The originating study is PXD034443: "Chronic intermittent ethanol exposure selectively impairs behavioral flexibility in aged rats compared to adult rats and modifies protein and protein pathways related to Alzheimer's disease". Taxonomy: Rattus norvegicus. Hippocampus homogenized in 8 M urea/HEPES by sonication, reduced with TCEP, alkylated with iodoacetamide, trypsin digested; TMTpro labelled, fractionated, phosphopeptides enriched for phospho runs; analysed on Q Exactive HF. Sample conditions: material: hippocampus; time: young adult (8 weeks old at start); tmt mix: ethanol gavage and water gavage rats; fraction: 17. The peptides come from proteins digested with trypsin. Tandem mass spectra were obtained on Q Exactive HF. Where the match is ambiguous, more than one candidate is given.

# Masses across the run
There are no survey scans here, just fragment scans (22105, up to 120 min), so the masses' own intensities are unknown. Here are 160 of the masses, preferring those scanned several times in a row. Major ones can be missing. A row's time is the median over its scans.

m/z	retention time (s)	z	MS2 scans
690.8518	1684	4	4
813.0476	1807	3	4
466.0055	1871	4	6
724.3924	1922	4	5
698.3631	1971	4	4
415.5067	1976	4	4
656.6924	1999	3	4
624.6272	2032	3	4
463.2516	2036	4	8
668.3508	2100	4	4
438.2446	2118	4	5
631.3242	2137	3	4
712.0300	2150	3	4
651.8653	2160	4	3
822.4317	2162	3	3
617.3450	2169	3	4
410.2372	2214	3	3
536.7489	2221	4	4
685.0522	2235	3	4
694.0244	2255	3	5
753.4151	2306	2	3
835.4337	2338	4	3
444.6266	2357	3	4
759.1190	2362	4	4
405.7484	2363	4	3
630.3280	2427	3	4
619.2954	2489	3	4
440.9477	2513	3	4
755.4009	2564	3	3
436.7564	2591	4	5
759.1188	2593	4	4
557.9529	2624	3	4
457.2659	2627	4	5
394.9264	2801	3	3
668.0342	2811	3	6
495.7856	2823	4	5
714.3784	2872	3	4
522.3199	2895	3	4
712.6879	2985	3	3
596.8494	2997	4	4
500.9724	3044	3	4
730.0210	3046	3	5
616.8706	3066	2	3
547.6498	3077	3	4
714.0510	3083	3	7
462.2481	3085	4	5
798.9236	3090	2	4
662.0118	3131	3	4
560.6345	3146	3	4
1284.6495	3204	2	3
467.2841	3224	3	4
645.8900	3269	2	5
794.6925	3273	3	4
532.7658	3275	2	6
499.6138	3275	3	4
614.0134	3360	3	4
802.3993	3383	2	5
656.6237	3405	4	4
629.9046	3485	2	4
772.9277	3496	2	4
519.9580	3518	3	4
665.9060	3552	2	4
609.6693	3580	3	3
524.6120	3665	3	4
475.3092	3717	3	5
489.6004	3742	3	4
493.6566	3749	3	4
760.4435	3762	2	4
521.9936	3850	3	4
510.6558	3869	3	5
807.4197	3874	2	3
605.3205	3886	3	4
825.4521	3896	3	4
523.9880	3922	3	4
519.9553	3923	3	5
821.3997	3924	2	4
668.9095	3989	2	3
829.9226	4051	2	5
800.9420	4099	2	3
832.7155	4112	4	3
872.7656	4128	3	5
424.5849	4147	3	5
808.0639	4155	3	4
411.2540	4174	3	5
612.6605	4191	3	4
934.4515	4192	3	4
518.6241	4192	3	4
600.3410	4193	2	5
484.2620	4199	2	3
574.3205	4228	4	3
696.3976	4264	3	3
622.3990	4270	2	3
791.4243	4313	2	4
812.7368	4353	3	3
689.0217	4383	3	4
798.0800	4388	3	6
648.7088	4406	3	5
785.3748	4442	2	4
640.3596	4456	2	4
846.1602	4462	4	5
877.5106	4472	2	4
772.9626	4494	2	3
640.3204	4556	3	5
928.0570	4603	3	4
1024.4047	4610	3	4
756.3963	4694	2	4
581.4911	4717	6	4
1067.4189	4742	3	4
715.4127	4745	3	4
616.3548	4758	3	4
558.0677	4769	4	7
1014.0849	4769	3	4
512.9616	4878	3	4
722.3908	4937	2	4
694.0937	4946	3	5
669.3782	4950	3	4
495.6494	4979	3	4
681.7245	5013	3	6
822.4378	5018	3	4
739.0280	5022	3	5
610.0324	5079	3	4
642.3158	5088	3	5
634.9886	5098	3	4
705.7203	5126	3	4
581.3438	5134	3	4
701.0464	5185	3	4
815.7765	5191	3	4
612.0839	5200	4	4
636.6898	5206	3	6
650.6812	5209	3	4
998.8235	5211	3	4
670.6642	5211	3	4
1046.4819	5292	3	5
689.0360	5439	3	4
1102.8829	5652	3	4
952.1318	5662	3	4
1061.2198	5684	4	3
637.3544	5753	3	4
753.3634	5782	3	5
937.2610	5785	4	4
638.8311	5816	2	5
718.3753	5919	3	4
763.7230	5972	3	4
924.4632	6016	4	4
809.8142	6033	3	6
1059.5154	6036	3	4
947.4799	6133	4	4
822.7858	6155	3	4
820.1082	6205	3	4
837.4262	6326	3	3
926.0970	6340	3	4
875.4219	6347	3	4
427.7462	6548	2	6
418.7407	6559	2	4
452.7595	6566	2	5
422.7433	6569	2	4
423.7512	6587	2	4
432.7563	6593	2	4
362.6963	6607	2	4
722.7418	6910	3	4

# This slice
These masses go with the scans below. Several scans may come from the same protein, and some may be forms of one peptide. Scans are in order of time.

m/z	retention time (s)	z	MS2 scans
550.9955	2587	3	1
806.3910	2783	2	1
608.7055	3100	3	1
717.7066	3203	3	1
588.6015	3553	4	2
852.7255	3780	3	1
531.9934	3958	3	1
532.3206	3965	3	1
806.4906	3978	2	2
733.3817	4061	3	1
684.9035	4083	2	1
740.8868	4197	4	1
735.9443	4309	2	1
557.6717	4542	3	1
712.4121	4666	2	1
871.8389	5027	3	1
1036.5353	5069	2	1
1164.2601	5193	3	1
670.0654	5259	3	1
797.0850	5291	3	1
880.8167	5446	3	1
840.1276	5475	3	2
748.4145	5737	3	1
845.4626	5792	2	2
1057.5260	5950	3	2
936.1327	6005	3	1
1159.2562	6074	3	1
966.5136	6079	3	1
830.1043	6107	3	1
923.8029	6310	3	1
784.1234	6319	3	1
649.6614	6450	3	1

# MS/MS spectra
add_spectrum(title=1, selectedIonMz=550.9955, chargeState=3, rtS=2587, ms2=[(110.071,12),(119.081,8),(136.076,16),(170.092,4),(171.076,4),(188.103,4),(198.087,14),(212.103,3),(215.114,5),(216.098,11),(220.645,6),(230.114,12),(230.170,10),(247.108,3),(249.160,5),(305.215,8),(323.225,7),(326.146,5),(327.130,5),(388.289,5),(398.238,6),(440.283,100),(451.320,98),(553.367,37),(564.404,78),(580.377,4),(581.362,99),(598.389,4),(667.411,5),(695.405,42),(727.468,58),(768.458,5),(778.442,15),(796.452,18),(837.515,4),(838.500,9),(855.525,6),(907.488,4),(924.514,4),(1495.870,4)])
What it could be:
1. (+304.21)-YLNTQYIK(+304.21) (confident, 99%)
What each peak is:
ion	m/z
imm(Y)	136.076
int(NT-CO)	188.103
int(NT-H2O)	198.087
int(TQ-H2O)	212.103
int(NT)	216.098
int(TQ)	230.114
intact tag	305.215
a1	440.283
y1	451.320
a2	553.367
y2	564.404
b2	581.362
a3	667.411
b3	695.405
y3	727.468
a4	768.458
b4-H2O	778.442
b4	796.452
y4-H2O	837.515
y4-NH3	838.500
y4	855.525
b5-NH3	907.488
b5	924.514

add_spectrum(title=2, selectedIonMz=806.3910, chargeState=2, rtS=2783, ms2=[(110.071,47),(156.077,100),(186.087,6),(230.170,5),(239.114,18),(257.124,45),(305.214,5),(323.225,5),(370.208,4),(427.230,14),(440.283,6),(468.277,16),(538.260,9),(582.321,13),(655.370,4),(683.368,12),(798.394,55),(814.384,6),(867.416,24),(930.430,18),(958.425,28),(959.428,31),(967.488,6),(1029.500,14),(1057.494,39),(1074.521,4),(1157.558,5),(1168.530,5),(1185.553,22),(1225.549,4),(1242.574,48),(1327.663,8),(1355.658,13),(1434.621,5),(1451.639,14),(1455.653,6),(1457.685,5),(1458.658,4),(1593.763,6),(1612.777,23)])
What it could be:
1. (+304.21)-YNTDC(+57.02)VQGLTH (confident, 99%)
What each peak is:
ion	m/z
imm(H)	110.071
y1	156.077
int(QG)	186.087
y2-H2O	239.114
y2	257.124
intact tag	305.214
y3	370.208
y4	427.230
a1	440.283
b1	468.277
y5-NH3	538.260
b2	582.321
a3	655.370
b3	683.368
b4	798.394
y7	814.384
a5	930.430
b5	958.425
b5 13C	959.428
a6	1029.500
b6	1057.494
a7	1157.558
b7-NH3	1168.530
b7	1185.553
b8-NH3	1225.549
b8	1242.574
a9	1327.663
b9	1355.658

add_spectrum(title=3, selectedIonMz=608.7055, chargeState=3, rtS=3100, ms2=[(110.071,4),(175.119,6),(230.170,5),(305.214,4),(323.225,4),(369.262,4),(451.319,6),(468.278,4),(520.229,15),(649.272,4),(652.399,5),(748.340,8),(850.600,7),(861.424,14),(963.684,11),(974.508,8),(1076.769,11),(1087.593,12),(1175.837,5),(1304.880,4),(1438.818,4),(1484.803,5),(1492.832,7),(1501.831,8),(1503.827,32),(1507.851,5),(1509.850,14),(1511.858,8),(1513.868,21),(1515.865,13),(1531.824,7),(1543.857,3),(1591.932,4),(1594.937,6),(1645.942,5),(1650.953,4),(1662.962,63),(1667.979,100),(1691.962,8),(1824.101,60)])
What it could be:
1. (+304.21)-K(+304.21)LIIVEGC(+57.02)QR (confident, 99%)
What each peak is:
ion	m/z
y1	175.119
intact tag	305.214
b1++	369.262
y4	520.229
y5	649.272
y6	748.340
b2	850.600
y7	861.424
b3	963.684
y8	974.508
b4	1076.769
y9	1087.593
b5	1175.837
b6	1304.880
precursor	1824.101

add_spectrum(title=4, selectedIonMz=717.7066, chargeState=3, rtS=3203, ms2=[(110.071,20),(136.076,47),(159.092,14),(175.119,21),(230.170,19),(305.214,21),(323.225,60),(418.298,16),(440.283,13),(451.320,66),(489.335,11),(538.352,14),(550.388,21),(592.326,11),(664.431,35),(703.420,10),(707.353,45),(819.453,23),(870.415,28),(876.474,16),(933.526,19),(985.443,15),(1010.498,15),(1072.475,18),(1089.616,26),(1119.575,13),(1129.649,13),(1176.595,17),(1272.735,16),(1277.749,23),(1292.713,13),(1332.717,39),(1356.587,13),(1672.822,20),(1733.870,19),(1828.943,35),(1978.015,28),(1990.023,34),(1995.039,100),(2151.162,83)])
What it could be:
1. (+304.21)-SAEDYN(+0.98)SSNTLNVK(+304.21) (confident, 99%)
What each peak is:
ion	m/z
imm(Y)	136.076
intact tag	305.214
y1	451.320
y2	550.388
b3	592.326
y3	664.431
b4	707.353
b5	870.415
b6	985.443
b7	1072.475
b10-H2O	1356.587

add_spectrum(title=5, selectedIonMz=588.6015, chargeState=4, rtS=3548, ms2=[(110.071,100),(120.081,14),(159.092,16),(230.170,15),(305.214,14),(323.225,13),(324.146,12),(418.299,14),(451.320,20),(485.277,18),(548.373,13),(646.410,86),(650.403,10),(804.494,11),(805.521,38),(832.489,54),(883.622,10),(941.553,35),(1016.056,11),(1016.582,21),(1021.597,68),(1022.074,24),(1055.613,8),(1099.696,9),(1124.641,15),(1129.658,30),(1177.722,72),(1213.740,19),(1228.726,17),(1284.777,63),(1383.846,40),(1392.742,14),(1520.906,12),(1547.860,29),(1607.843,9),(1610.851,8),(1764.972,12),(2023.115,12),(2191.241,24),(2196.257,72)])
What it could be: unidentified

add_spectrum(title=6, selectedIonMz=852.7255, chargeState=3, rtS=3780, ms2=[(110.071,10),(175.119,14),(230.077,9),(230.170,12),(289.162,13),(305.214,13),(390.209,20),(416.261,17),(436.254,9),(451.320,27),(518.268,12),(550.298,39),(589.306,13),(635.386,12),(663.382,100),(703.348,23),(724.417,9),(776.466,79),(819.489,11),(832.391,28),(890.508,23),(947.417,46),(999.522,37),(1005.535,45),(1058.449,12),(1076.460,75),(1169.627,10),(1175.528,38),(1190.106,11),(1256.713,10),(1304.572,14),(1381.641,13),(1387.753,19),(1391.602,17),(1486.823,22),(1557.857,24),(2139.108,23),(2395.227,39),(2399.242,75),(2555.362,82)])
What it could be:
1. (+304.21)-MNLLNDC(+57.02)SEVEDENAQTGGR (confident, 99%)
What each peak is:
ion	m/z
y1	175.119
int(ND)	230.077
y3	289.162
intact tag	305.214
y4	390.209
b1	436.254
y5	518.268
b2	550.298
y6	589.306
a3	635.386
b3	663.382
y7	703.348
b4	776.466
y8	832.391
b5	890.508
y9	947.417
b6	1005.535
y10-H2O	1058.449
y10	1076.460
y11	1175.528
y12	1304.572
b9	1381.641
y13	1391.602

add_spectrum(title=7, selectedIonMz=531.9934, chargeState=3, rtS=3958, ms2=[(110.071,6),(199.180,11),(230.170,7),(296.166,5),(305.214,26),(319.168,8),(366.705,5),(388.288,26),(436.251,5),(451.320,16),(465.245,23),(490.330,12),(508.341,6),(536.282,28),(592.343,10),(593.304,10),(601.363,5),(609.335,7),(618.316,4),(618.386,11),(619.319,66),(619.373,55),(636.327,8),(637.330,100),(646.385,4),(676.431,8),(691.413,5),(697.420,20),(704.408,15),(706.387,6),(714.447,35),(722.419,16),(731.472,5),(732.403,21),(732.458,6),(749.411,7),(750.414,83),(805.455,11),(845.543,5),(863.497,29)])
What it could be: unidentified

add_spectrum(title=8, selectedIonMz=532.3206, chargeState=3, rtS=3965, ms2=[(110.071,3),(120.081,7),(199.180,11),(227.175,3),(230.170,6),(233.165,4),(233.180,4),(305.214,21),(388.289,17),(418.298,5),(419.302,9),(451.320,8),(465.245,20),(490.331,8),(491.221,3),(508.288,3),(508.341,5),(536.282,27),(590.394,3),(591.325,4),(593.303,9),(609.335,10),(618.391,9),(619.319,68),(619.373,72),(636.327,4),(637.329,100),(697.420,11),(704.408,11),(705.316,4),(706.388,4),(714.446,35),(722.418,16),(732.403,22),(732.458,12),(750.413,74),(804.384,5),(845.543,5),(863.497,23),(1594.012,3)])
What it could be:
1. (+304.21)-C(+57.02)ATILLQ(-17.03)GK(+304.21) (possible, 60%)
What each peak is:
ion	m/z
int(IL-CO)	199.180
int(IL)	227.175
intact tag	305.214
y1	451.320
b1	465.245
y2-H2O	490.331
a2	508.288
y2	508.341
b2	536.282
a3	609.335
b3-H2O	619.319
y3	619.373
b3	637.329
y4-H2O	714.446
a4	722.418
b4-H2O	732.403
y4	732.458
b4	750.413
y5	845.543
b5	863.497

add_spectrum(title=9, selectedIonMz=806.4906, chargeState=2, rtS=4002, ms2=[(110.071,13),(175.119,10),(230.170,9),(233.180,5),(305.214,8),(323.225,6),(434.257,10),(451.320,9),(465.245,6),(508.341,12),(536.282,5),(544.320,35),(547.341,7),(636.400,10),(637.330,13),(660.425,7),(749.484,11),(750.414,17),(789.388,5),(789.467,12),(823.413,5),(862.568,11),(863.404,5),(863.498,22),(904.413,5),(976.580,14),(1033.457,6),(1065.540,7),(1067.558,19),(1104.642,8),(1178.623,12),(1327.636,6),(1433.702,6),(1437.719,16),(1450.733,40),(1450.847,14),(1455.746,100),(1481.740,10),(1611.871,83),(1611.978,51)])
What it could be:
1. (+304.21)-C(+57.02)ATILLQGK(+304.21) (confident, 99%)
What each peak is:
ion	m/z
intact tag	305.214
y1	451.320
b1	465.245
y2	508.341
b2	536.282
y3	636.400
b3	637.330
y4	749.484
b4	750.414
y5	862.568
b5	863.498
b6	976.580
b7	1104.642
precursor	1611.978

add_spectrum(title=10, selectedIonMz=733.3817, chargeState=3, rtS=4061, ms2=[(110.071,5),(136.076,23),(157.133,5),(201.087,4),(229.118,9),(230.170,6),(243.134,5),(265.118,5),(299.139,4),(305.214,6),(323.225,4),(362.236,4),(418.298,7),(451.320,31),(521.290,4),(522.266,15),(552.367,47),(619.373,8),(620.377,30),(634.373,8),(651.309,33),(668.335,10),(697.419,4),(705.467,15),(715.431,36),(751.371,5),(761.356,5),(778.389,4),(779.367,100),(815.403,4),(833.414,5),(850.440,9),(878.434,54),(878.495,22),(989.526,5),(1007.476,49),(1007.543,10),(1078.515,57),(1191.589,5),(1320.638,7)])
What it could be:
1. (+304.21)-GC(+57.02)EQVEAIEYYTK(+304.21) (confident, 99%)
What each peak is:
ion	m/z
imm(Y)	136.076
int(EA)	201.087
int(VE)	229.118
int(IE)	243.134
int(YT)	265.118
intact tag	305.214
b1	362.236
y1	451.320
b2	522.266
y2	552.367
b3	651.309
y3-H2O	697.419
y3	715.431
a4	751.371
b4-H2O	761.356
b4	779.367
a5	850.440
b5	878.434
y4	878.495
y5-H2O	989.526
b6	1007.476
y5	1007.543
b7	1078.515
b8	1191.589
b9	1320.638

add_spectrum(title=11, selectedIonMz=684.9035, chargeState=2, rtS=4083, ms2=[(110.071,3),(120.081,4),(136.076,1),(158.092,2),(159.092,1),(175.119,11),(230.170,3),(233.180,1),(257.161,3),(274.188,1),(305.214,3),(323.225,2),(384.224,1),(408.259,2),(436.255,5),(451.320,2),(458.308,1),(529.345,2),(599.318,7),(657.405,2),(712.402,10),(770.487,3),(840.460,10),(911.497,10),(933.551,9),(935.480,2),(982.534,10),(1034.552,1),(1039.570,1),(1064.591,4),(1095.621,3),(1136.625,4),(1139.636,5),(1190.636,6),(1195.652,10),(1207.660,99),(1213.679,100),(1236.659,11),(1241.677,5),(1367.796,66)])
What it could be:
1. (+304.21)-MYLQAAIVR (confident, 99%)
What each peak is:
ion	m/z
imm(Y)	136.076
y1-NH3	158.092
y1	175.119
y2-NH3	257.161
y2	274.188
intact tag	305.214
int(LQAA)	384.224
a1	408.259
b1	436.255
y4	458.308
y5	529.345
b2	599.318
y6	657.405
b3	712.402
y7	770.487
b4	840.460
b5	911.497
y8	933.551
b6	982.534
b7	1095.621

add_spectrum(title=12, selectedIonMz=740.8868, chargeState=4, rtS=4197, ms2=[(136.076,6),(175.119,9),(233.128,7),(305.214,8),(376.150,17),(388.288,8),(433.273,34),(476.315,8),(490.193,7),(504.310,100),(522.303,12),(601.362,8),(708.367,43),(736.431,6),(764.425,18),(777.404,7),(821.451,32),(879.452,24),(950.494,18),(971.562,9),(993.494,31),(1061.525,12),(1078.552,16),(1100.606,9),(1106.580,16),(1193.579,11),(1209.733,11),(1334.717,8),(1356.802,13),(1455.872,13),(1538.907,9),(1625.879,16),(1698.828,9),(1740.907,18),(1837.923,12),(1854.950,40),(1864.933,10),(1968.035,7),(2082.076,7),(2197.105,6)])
What it could be:
1. (+304.21)-QAPYDNLNDK(+304.21)DQELGEYLAR (confident, 99%)
What each peak is:
ion	m/z
imm(Y)	136.076
y1	175.119
intact tag	305.214
int(PYD)	376.150
b1	433.273
a2	476.315
int(PYDN)	490.193
b2	504.310
y4	522.303
b3	601.362
y6	708.367
a4	736.431
b4	764.425
int(NDK(+304.21)D)	777.404
y7	821.451
b5	879.452
y8	950.494
b6	993.494
y9-NH3	1061.525
y9	1078.552
b7	1106.580
y10	1193.579
y11	1625.879
y12	1740.907
y13-NH3	1837.923
y13	1854.950
y14	1968.035
y15	2082.076
y16	2197.105

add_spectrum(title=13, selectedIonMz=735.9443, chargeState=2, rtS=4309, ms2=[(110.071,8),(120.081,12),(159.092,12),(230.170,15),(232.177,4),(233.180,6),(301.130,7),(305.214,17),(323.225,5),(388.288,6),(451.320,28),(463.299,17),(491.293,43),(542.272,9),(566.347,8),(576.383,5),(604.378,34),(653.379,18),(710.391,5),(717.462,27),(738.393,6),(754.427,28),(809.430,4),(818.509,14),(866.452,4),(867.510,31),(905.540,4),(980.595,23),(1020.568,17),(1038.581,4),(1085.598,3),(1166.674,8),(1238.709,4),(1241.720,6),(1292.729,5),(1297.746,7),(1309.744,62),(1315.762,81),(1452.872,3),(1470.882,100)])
What it could be:
1. (+304.21)-WILTSDK(+304.21) (confident, 99%)
What each peak is:
ion	m/z
imm(W)	159.092
intact tag	305.214
y1	451.320
a1	463.299
b1	491.293
y2	566.347
a2	576.383
b2	604.378
y3	653.379
b3	717.462
y4	754.427
b4	818.509
y5	867.510
b5	905.540
y6	980.595
b6	1020.568
precursor	1470.882

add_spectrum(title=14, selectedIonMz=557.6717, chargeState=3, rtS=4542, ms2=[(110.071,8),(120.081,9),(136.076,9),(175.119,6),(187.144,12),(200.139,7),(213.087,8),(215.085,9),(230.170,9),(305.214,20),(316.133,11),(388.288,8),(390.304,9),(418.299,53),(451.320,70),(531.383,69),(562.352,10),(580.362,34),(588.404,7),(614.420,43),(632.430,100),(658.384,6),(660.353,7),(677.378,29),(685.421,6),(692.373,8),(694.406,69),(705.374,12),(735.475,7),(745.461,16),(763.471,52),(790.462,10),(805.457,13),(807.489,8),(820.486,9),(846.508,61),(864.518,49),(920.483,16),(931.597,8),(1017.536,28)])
What it could be:
1. (+304.21)-LITMTINEK(+304.21) (confident, 99%)
What each peak is:
ion	m/z
intact tag	305.214
a1	390.304
b1	418.299
y1	451.320
b2	531.383
y2-H2O	562.352
y2	580.362
b3-H2O	614.420
b3	632.430
y3-NH3	677.378
y3	694.406
a4	735.475
b4-H2O	745.461
b4	763.471
y4-NH3	790.462
y4	807.489
b5-H2O	846.508
b5	864.518

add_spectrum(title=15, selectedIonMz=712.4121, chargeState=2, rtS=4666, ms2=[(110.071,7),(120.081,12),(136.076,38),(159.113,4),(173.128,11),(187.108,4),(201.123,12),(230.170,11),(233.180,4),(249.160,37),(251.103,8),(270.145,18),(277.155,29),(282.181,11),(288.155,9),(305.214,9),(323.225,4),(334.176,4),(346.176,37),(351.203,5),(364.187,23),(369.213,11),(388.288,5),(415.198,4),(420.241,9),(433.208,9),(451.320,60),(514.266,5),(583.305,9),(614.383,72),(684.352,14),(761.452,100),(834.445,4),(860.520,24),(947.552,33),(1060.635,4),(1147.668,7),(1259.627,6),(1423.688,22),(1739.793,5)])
What it could be:
1. LYSLSVFYK(+304.21) (confident, 99%)
What each peak is:
ion	m/z
imm(F)	120.081
imm(Y)	136.076
int(SV-CO)	159.113
int(SL-CO)	173.128
int(SV)	187.108
int(SL)	201.123
a2	249.160
int(YS)	251.103
int(SLS-H2O)	270.145
b2	277.155
int(SLS)	288.155
intact tag	305.214
int(SVF)	334.176
b3-H2O	346.176
b3	364.187
y1	451.320
y2	614.383
y3	761.452
y4	860.520
y5	947.552
y6	1060.635
y7	1147.668

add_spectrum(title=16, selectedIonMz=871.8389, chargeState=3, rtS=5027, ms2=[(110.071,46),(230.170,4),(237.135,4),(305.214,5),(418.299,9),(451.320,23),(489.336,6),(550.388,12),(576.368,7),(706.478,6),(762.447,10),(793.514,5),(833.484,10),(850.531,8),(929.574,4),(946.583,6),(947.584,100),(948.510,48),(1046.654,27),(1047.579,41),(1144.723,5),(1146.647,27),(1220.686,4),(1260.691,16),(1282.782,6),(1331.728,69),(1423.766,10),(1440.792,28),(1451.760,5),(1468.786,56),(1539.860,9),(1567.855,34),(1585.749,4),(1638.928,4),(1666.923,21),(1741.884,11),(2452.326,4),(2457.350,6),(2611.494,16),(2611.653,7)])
What it could be:
1. (+304.21)-IASWADVVNAHVVPGSGVVK(+304.21) (confident, 99%)
What each peak is:
ion	m/z
imm(H)	110.071
int(HV)	237.135
intact tag	305.214
b1	418.299
y1	451.320
b2	489.336
y2	550.388
b3	576.368
y4	706.478
b4	762.447
y5	793.514
b5	833.484
y6	850.531
y7-H2O	929.574
y7	947.584
b6	948.510
y8	1046.654
b7	1047.579
b8	1146.647
b9	1260.691
y10	1282.782
b10	1331.728
a11	1440.792
b11-NH3	1451.760
b11	1468.786
a12	1539.860
b12	1567.855
a13	1638.928
b13	1666.923

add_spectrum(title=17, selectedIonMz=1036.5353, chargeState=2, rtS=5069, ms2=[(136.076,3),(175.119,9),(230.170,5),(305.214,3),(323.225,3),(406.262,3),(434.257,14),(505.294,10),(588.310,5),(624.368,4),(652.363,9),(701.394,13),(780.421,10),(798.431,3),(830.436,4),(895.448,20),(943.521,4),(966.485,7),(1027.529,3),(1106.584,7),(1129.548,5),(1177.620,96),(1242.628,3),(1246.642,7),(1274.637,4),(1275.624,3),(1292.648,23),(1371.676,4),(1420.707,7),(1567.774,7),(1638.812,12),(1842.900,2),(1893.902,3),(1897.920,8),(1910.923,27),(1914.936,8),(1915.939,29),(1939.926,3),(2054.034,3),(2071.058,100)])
What it could be:
1. (+304.21)-EAFQN(+0.98)AYLELGGLGER (confident, 99%)
What each peak is:
ion	m/z
imm(Y)	136.076
y1	175.119
intact tag	305.214
a1	406.262
b1	434.257
b2	505.294
y6	588.310
a3	624.368
b3	652.363
y7	701.394
b4	780.421
y8	830.436
b5	895.448
y9	943.521
b6	966.485
precursor-H2O++	1027.529
y10	1106.584
b7	1129.548
y11	1177.620
b8	1242.628
y12-H2O	1274.637
y12-NH3	1275.624
y12	1292.648
b9	1371.676
y13	1420.707
y14	1567.774
y15	1638.812

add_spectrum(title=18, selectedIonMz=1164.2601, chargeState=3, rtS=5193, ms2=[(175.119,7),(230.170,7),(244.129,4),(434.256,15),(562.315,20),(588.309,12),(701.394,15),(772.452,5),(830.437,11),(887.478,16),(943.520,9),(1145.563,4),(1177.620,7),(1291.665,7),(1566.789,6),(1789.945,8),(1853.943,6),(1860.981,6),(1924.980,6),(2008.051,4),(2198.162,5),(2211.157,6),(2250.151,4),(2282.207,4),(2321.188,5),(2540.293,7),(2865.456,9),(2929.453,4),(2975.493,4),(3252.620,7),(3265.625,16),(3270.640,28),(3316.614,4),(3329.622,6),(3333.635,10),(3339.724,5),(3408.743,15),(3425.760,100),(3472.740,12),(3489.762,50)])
Against scan 17, this peptide measures about 1418.70 Da heavier. Shared peaks include scan 17's b1, y1, y6, y7, y8, y9 and y11.
What it could be:
1. (+304.21)-EQPLDEEM(+15.99)K(+304.21)EAFQNAYLELGGLGER (confident, 99%)
What each peak is:
ion	m/z
y1	175.119
b1	434.256
b2	562.315
y6	588.309
y7	701.394
b4	772.452
y8	830.437
b5	887.478
y9	943.520
b7	1145.563
y11	1177.620
y12	1291.665
y14	1566.789
b10-CH4SO	1789.945
b10	1853.943
b11-CH4SO	1860.981
b11	1924.980
b12-CH4SO	2008.051
b14-CH4SO	2250.151
y18-CH4SO	2282.207
b15-CH4SO	2321.188
y20-CH4SO	2540.293
y23-CH4SO	2865.456
y23	2929.453

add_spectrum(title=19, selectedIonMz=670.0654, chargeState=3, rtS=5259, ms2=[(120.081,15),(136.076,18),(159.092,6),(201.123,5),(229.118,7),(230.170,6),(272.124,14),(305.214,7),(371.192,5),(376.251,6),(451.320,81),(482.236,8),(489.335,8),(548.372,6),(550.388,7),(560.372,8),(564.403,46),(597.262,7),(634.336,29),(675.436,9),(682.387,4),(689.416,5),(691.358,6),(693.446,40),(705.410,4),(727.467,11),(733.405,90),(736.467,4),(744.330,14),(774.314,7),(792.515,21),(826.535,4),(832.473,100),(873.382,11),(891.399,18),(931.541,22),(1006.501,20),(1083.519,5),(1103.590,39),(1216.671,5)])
What it could be:
1. (+304.21)-AEEVVVGDLVEIK(+304.21) (confident, 99%)
What each peak is:
ion	m/z
int(EV-CO)	201.123
int(EV)	229.118
int(VGD)	272.124
intact tag	305.214
int(VVGD)	371.192
b1	376.251
y1	451.320
y2	564.403
b3	634.336
y3-H2O	675.436
y3	693.446
a4	705.410
b4	733.405
y4	792.515
b5	832.473
b6	931.541
b8	1103.590
b9	1216.671

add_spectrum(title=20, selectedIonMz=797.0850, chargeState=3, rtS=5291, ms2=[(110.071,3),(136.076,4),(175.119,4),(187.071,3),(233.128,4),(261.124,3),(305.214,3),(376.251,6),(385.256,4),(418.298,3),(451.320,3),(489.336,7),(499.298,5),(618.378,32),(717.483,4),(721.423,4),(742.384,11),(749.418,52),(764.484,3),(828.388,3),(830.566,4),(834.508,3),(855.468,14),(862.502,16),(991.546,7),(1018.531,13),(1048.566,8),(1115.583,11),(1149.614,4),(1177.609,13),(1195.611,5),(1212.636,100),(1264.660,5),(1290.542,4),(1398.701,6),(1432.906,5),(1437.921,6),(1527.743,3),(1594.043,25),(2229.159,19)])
What it could be:
1. (+304.21)-AIEMIEGEPPYLNENPLR (confident, 99%)
What each peak is:
ion	m/z
imm(Y)	136.076
y1	175.119
int(EG)	187.071
int(PY-CO)	233.128
int(PY)	261.124
intact tag	305.214
b1	376.251
y3	385.256
b2	489.336
y4	499.298
b3	618.378
a4	721.423
y6	742.384
b4	749.418
a5	834.508
y7	855.468
b5	862.502
b6	991.546
y8	1018.531
b7	1048.566
y9	1115.583
a8	1149.614
b8	1177.609
y10-NH3	1195.611
y10	1212.636
y12	1398.701
y13	1527.743

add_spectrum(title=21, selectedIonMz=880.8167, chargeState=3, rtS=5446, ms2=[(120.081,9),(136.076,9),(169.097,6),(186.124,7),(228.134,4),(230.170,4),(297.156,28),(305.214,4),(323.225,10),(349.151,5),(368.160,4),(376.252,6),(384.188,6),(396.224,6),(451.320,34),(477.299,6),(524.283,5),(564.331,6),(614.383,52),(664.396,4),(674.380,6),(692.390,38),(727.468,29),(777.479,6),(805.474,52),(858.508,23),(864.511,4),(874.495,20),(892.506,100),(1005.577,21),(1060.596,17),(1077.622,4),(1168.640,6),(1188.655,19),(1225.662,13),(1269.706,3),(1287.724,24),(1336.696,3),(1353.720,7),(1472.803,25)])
What it could be:
1. (+304.21)-ATSQISPAQVQGYFMLYK(+304.21) (confident, 99%)
What each peak is:
ion	m/z
imm(F)	120.081
imm(Y)	136.076
int(PA)	169.097
int(QV)	228.134
int(PAQ)	297.156
intact tag	305.214
int(QGY)	349.151
int(GYF)	368.160
b1	376.252
int(SPAQ)	384.188
int(PAQV)	396.224
y1	451.320
b2	477.299
int(PAQVQ)	524.283
b3	564.331
y2	614.383
a4	664.396
b4-H2O	674.380
b4	692.390
y3	727.468
a5	777.479
b5	805.474
y4	858.508
a6	864.511
b6-H2O	874.495
b6	892.506
y5	1005.577
b8	1060.596
y6	1168.640
b9	1188.655
y7	1225.662
b10-H2O	1269.706
b10	1287.724
y8-NH3	1336.696
y8	1353.720
b12	1472.803

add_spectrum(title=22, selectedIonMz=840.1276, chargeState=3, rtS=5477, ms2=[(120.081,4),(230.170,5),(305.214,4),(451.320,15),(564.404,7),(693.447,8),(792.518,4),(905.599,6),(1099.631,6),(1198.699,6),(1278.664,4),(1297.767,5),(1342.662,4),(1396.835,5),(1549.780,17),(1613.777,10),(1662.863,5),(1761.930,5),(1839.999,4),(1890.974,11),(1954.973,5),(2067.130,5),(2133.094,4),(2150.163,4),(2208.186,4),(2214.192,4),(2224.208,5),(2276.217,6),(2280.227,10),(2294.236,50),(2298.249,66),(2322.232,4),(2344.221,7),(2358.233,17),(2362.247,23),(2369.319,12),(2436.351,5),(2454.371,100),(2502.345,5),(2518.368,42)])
Compared with scan 19, the neutral mass is about 510.19 Da heavier. Shared peaks include that scan's y1, y2, y3 and y4. Moved by the same mass: scan 19's b8 to 1613.777 (b12 here).
What it could be:
1. (+304.21)-M(+15.99)QVNAEEVVVGDLVEIK(+304.21) with a sodium ion in place of a proton (+21.982 Da); the site is not settled (probable, 90%)
What each peak is:
ion	m/z
intact tag	305.214
y1	451.320
y2	564.404
y3	693.447
y4	792.518
y5	905.599
y7	1099.631
y8	1198.699
y9	1297.767
y10	1396.835
b12-CH4SO	1549.780
b12	1613.777
b13-CH4SO	1662.863
b14-CH4SO	1761.930
y14	1839.999
b15-CH4SO	1890.974
b15	1954.973
y16	2067.130
precursor	2518.368

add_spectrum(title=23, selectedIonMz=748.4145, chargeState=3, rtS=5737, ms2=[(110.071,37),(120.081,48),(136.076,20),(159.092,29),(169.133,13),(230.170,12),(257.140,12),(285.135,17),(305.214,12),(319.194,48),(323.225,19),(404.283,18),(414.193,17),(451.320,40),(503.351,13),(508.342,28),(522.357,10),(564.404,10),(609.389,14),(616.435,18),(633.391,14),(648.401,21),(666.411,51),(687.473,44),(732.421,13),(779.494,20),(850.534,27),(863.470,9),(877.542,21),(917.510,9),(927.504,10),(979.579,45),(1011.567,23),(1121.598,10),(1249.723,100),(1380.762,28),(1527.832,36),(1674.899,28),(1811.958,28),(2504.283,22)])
What it could be: unknown

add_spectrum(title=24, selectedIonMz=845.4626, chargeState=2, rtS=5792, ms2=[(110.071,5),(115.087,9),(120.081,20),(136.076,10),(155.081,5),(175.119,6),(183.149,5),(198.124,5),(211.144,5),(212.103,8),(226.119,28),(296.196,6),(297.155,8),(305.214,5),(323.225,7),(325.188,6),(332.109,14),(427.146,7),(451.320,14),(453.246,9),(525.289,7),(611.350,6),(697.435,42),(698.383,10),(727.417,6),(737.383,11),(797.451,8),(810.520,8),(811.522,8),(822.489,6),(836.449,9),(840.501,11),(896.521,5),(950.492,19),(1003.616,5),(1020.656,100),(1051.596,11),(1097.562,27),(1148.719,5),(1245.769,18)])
What it could be:
1. (+42.01)-ATDDPQPILPIAQLR (probable, 90%)
What each peak is:
ion	m/z
y1	175.119
int(TDD)	332.109
b4-H2O	427.146
y6	697.435
y7	810.520
precursor-H2O++	836.449
y9	1020.656
y10	1148.719
y11	1245.769

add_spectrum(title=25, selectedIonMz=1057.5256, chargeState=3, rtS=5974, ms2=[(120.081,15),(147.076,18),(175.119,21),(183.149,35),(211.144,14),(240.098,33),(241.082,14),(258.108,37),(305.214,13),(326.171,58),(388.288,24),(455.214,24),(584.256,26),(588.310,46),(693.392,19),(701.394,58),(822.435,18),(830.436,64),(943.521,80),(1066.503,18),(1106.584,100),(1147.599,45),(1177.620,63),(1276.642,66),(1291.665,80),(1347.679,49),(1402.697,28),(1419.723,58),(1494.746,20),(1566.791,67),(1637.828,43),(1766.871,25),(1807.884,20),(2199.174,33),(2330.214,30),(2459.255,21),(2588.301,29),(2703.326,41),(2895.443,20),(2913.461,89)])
Against scan 18, this peptide measures about 320.20 Da lighter. Recurring here: scan 18's y1, y6, y7, y8, y9, y11, y12 and y14.
What it could be:
1. EQPLDEEMK(+304.21)EAFQNAYLELGGLGER (confident, 99%)
What each peak is:
ion	m/z
imm(F)	120.081
y1	175.119
int(PL-CO)	183.149
int(PL)	211.144
b2-H2O	240.098
b2-NH3	241.082
b2	258.108
intact tag	305.214
int(PLD)	326.171
int(PLDE)	455.214
int(PLDEE)	584.256
y6	588.310
int(EMK(+304.21))	693.392
y7	701.394
int(EEMK(+304.21))	822.435
y8	830.436
y9	943.521
y10	1106.584
y11	1177.620
y12	1291.665
y13-NH3	1402.697
y13	1419.723
y14	1566.791
y15	1637.828
y16	1766.871
y17	2199.174
y18	2330.214
y19	2459.255
y20	2588.301
y21	2703.326
y23-H2O	2895.443
y23	2913.461

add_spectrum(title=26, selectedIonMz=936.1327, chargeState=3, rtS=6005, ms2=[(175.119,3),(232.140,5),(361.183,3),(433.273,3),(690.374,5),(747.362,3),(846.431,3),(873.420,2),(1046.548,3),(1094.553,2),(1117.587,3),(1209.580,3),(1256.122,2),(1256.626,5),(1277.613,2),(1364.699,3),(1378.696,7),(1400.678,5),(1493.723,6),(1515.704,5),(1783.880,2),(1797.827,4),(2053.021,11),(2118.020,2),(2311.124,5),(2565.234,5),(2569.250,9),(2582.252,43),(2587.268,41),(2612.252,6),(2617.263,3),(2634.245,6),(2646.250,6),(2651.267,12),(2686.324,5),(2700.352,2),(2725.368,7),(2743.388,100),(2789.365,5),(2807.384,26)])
What it could be:
1. (+304.21)-QAADM(+15.99)ILLDDNFASIVTGVEEGR with a sodium ion in place of a proton (+21.982 Da); the site is not settled (possible, 40%)
What each peak is:
ion	m/z
y1	175.119
y2	232.140
y3	361.183
b1	433.273
b4	690.374
y7	747.362
y8	846.431
y10	1046.548
y11	1117.587
b10-CH4SO	1364.699
y13	1378.696
y14	1493.723
b14-CH4SO	1783.880
y19-CH4SO	2053.021

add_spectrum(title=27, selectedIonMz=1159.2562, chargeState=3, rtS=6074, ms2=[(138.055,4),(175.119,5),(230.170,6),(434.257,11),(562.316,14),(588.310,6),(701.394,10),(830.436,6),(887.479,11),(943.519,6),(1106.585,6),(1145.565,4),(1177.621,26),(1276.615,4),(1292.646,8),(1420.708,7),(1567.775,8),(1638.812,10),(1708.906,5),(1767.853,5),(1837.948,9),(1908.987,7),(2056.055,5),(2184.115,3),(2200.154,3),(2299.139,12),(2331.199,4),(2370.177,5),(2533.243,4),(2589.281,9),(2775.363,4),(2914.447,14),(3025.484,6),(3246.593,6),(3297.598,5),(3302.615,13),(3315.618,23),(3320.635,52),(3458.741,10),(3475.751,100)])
Compared with scan 25, this peptide measures about 305.19 Da heavier. Recurring here: that scan's y1, y6, y7, y8, y9, y10 and y11.
What it could be:
1. (+304.21)-EQPLDEEMK(+304.21)EAFQN(+0.98)AYLELGGLGER (confident, 99%)
What each peak is:
ion	m/z
y1	175.119
b1	434.257
b2	562.316
y6	588.310
y7	701.394
y8	830.436
b5	887.479
y9	943.519
y10	1106.585
b7	1145.565
y11	1177.621
b8	1276.615
y12	1292.646
y13	1420.708
y14	1567.775
y15	1638.812
b9	1708.906
y16	1767.853
b10	1837.948
b11	1908.987
b12	2056.055
b13	2184.115
y17	2200.154
b14	2299.139
y18	2331.199
b15	2370.177
b16	2533.243
y20	2589.281
b18	2775.363
y23	2914.447
y24-NH3	3025.484
precursor	3475.751

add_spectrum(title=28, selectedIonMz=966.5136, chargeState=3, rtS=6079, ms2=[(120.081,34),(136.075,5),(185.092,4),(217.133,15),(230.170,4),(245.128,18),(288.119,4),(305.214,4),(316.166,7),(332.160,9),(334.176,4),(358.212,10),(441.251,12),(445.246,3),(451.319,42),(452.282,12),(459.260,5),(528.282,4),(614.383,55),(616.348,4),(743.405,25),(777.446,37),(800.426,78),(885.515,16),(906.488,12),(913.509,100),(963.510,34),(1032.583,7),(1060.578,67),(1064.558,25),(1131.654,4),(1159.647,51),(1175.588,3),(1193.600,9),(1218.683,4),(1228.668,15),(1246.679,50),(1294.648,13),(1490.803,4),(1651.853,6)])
What it could be:
1. (+304.21)-FYQGIFVSPFLTETGEYYK(+304.21) (confident, 99%)
What each peak is:
ion	m/z
imm(F)	120.081
imm(Y)	136.075
int(SP)	185.092
int(PF-CO)	217.133
int(PF)	245.128
int(ETG)	288.119
intact tag	305.214
int(FVS-H2O)	316.166
int(SPF)	332.160
int(FVS)	334.176
int(PFL)	358.212
int(SPFL)	445.246
y1	451.319
b1	452.282
int(PFLT)	459.260
y2	614.383
b3	743.405
y3	777.446
b4	800.426
a5	885.515
y4	906.488
b5	913.509
y5	963.510
a6	1032.583
b6	1060.578
y6	1064.558
a7	1131.654
b7	1159.647
y7-H2O	1175.588
y7	1193.600
a8	1218.683
b8-H2O	1228.668
b8	1246.679
y8	1294.648
b10	1490.803
y11	1651.853

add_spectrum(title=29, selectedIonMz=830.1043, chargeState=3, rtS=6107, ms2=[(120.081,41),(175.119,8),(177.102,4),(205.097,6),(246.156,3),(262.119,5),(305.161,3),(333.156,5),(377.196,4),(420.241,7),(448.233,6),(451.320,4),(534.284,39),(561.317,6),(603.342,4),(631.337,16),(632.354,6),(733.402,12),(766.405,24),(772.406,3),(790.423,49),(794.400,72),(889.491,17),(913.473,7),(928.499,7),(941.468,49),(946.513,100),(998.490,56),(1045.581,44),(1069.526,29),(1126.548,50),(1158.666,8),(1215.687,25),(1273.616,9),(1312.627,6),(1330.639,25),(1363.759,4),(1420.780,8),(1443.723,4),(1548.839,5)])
What it could be:
1. (+304.21)-DNPYFGAGFGLVGVGTALAMAR (confident, 99%)
What each peak is:
ion	m/z
imm(F)	120.081
y1	175.119
int(FG-CO)	177.102
int(FG)	205.097
y2	246.156
int(GFG)	262.119
int(FGAG)	333.156
y3	377.196
b1	420.241
y4	448.233
b2	534.284
y5	561.317
a3	603.342
b3	631.337
y6	632.354
y7	733.402
a4	766.405
y8-H2O	772.406
y8	790.423
b4	794.400
y9	889.491
a5	913.473
y10-H2O	928.499
b5	941.468
y10	946.513
b6	998.490
y11	1045.581
b7	1069.526
b8	1126.548
y12	1158.666
y13	1215.687
b9	1273.616
b10-H2O	1312.627
b10	1330.639
b11	1443.723

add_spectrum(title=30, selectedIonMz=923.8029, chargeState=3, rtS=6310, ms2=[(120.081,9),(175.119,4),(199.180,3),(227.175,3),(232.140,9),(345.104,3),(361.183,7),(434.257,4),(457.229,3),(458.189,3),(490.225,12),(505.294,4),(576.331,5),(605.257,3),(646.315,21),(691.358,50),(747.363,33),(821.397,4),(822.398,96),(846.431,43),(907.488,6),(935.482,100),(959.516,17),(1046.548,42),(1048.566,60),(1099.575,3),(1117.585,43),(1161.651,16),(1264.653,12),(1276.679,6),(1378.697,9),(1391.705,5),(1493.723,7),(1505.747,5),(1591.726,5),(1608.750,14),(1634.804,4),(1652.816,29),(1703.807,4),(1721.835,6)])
What it could be:
1. (+304.21)-Q(+0.98)AADMILLDDNFASIVTGVEEGR (confident, 99%)
What each peak is:
ion	m/z
imm(F)	120.081
y1	175.119
int(IL-CO)	199.180
int(IL)	227.175
y2	232.140
int(DDN)	345.104
y3	361.183
b1	434.257
int(LLDD)	457.229
int(LDDN)	458.189
y4	490.225
b2	505.294
b3	576.331
y6	646.315
b4	691.358
y7	747.363
b5	822.398
y8	846.431
a6	907.488
b6	935.482
y9	959.516
y10	1046.548
b7	1048.566
y11-H2O	1099.575
y11	1117.585
b8	1161.651
y12	1264.653
b9	1276.679
y13	1378.697
b10	1391.705
y14	1493.723
b11	1505.747
y15-NH3	1591.726
y15	1608.750
b12-H2O	1634.804
b12	1652.816
y16	1721.835

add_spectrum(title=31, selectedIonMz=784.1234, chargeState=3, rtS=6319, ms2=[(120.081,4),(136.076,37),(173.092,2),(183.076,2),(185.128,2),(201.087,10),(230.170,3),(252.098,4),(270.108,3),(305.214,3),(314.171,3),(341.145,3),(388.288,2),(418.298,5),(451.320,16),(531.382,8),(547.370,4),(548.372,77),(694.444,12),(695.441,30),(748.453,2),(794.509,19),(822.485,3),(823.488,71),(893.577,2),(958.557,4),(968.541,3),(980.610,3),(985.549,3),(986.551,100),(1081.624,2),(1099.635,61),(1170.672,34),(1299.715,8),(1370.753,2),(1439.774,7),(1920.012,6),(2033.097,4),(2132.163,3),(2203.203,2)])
What it could be:
1. (+304.21)-ILYEYLAEASVVFPK(+304.21) (confident, 99%)
What each peak is:
ion	m/z
imm(F)	120.081
imm(Y)	136.076
int(AE-CO)	173.092
int(AE-H2O)	183.076
int(LA)	185.128
int(AE)	201.087
intact tag	305.214
int(LAE)	314.171
b1	418.298
y1	451.320
b2	531.382
y2	548.372
b3	694.444
y3	695.441
y4	794.509
b4	823.488
y5	893.577
a5	958.557
b5-H2O	968.541
y6	980.610
b5	986.551
b6-H2O	1081.624
b6	1099.635
b7	1170.672
b8	1299.715
b9	1370.753
b10-H2O	1439.774

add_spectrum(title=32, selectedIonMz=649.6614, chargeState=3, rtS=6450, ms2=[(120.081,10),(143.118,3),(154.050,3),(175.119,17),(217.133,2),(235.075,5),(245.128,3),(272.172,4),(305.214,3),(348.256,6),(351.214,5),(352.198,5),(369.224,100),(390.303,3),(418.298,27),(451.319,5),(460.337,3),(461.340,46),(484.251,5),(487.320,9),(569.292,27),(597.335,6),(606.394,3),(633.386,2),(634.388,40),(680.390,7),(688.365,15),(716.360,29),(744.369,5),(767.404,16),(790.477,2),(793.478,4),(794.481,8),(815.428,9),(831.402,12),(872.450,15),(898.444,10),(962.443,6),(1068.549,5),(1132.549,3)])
What it could be:
1. (+304.21)-LC(+47.98)FVGLMSM(+15.99)IDPPR (probable, 90%)
What each peak is:
ion	m/z
imm(F)	120.081
y1	175.119
int(SM(+15.99))	235.075
y2	272.172
intact tag	305.214
y3-H2O	351.214
y3-NH3	352.198
y3	369.224
a1	390.303
b1	418.298
y4	484.251
b2	569.292
y5	597.335
a3	688.365
b3	716.360
y6	744.369
y7-CH4SO	767.404
b4	815.428
y7	831.402
b5	872.450
y8-CH4SO	898.444
y8	962.443
y10-CH4SO	1068.549
y10	1132.549

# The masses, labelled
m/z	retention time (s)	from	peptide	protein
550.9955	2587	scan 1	(+304.21)-YLNTQYIK(+304.21)	Cul2
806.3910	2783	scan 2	(+304.21)-YNTDC(+57.02)VQGLTH	Atp1a3
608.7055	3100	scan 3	(+304.21)-K(+304.21)LIIVEGC(+57.02)QR	Atp1a3 (or a close relative)
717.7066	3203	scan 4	(+304.21)-SAEDYN(+0.98)SSNTLNVK(+304.21)	Pak1
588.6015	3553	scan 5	unknown	-
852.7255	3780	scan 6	(+304.21)-MNLLNDC(+57.02)SEVEDENAQTGGR	Nf1
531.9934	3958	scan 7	unknown	-
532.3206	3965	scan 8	(+304.21)-C(+57.02)ATILLQ(-17.03)GK(+304.21) (uncertain)	Atp1a3, if the peptide is right
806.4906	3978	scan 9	(+304.21)-C(+57.02)ATILLQGK(+304.21)	Atp1a3
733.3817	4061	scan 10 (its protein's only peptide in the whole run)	(+304.21)-GC(+57.02)EQVEAIEYYTK(+304.21)	Tmem63b (rests on one peptide)
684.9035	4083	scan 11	(+304.21)-MYLQAAIVR	Cul2
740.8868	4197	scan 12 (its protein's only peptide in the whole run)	(+304.21)-QAPYDNLNDK(+304.21)DQELGEYLAR	Scg2 (rests on one peptide)
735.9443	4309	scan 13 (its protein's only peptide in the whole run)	(+304.21)-WILTSDK(+304.21)	Ndufaf1 (rests on one peptide)
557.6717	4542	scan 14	(+304.21)-LITMTINEK(+304.21)	Nf1
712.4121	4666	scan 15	LYSLSVFYK(+304.21)	Ykt6
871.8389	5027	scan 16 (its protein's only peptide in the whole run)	(+304.21)-IASWADVVNAHVVPGSGVVK(+304.21)	Umps (rests on one peptide)
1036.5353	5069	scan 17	(+304.21)-EAFQN(+0.98)AYLELGGLGER	Atp1a3
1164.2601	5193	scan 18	(+304.21)-EQPLDEEM(+15.99)K(+304.21)EAFQNAYLELGGLGER	Atp1a3
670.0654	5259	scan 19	(+304.21)-AEEVVVGDLVEIK(+304.21)	Atp1a3
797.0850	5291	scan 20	(+304.21)-AIEMIEGEPPYLNENPLR	Pak1
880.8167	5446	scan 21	(+304.21)-ATSQISPAQVQGYFMLYK(+304.21)	Bcs1l
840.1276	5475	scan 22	(+304.21)-M(+15.99)QVNAEEVVVGDLVEIK(+304.21) and a sodium ion in place of a proton (+21.982 Da), position not fixed by the fragments	Atp1a3
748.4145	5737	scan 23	unknown	-
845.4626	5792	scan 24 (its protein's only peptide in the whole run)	(+42.01)-ATDDPQPILPIAQLR	Spry3 (rests on one peptide)
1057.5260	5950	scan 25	EQPLDEEMK(+304.21)EAFQNAYLELGGLGER	Atp1a3
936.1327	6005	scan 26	(+304.21)-QAADM(+15.99)ILLDDNFASIVTGVEEGR, carrying a sodium ion in place of a proton (+21.982 Da) at an undetermined site (only a guess)	Atp1a3 (or a close relative), if the peptide is right
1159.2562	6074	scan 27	(+304.21)-EQPLDEEMK(+304.21)EAFQN(+0.98)AYLELGGLGER	Atp1a3
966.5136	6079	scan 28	(+304.21)-FYQGIFVSPFLTETGEYYK(+304.21)	Cul2
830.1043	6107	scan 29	(+304.21)-DNPYFGAGFGLVGVGTALAMAR	Bcs1l
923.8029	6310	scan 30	(+304.21)-Q(+0.98)AADMILLDDNFASIVTGVEEGR	Atp1a3 (or a close relative)
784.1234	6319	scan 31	(+304.21)-ILYEYLAEASVVFPK(+304.21)	Nf1
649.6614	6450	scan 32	(+304.21)-LC(+47.98)FVGLMSM(+15.99)IDPPR	Atp1a3 (or a close relative)

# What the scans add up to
- Scans 1, 11 and 28: 3 peptides of Cullin 2 (Cul2, D4A0H4). These scans cover residues 107-114, 202-220 and 678-686 of its 745 residues.
- Scans 2, 3, 9, 17, 18, 19, 22, 25, 27, 30 and 32: 9 peptides of Sodium/potassium-transporting ATPase subunit alpha-3 (Atp1a3, P06687). These scans cover residues 45-55, 168-184, 508-541, 573-586, 688-697 and 734-756 of its 1013 residues. 3 of the peptides could also come from a close relative. Scans 8 and 26 may belong here too.
- Scans 4 and 20: 2 peptides of Serine/threonine-protein kinase PAK 1 (Pak1, P35465). These scans cover residues 149-162 and 453-470 of its 544 residues.
- Scans 6, 14 and 31: 3 peptides of Neurofibromin (Nf1, P97526). These scans cover residues 1113-1132, 1959-1967 and 2619-2633 of its 2820 residues.
- Scans 21 and 29: 2 peptides of Mitochondrial chaperone BCS1 (Bcs1l, A6JVV4). These scans cover residues 12-33 and 387-404 of its 418 residues.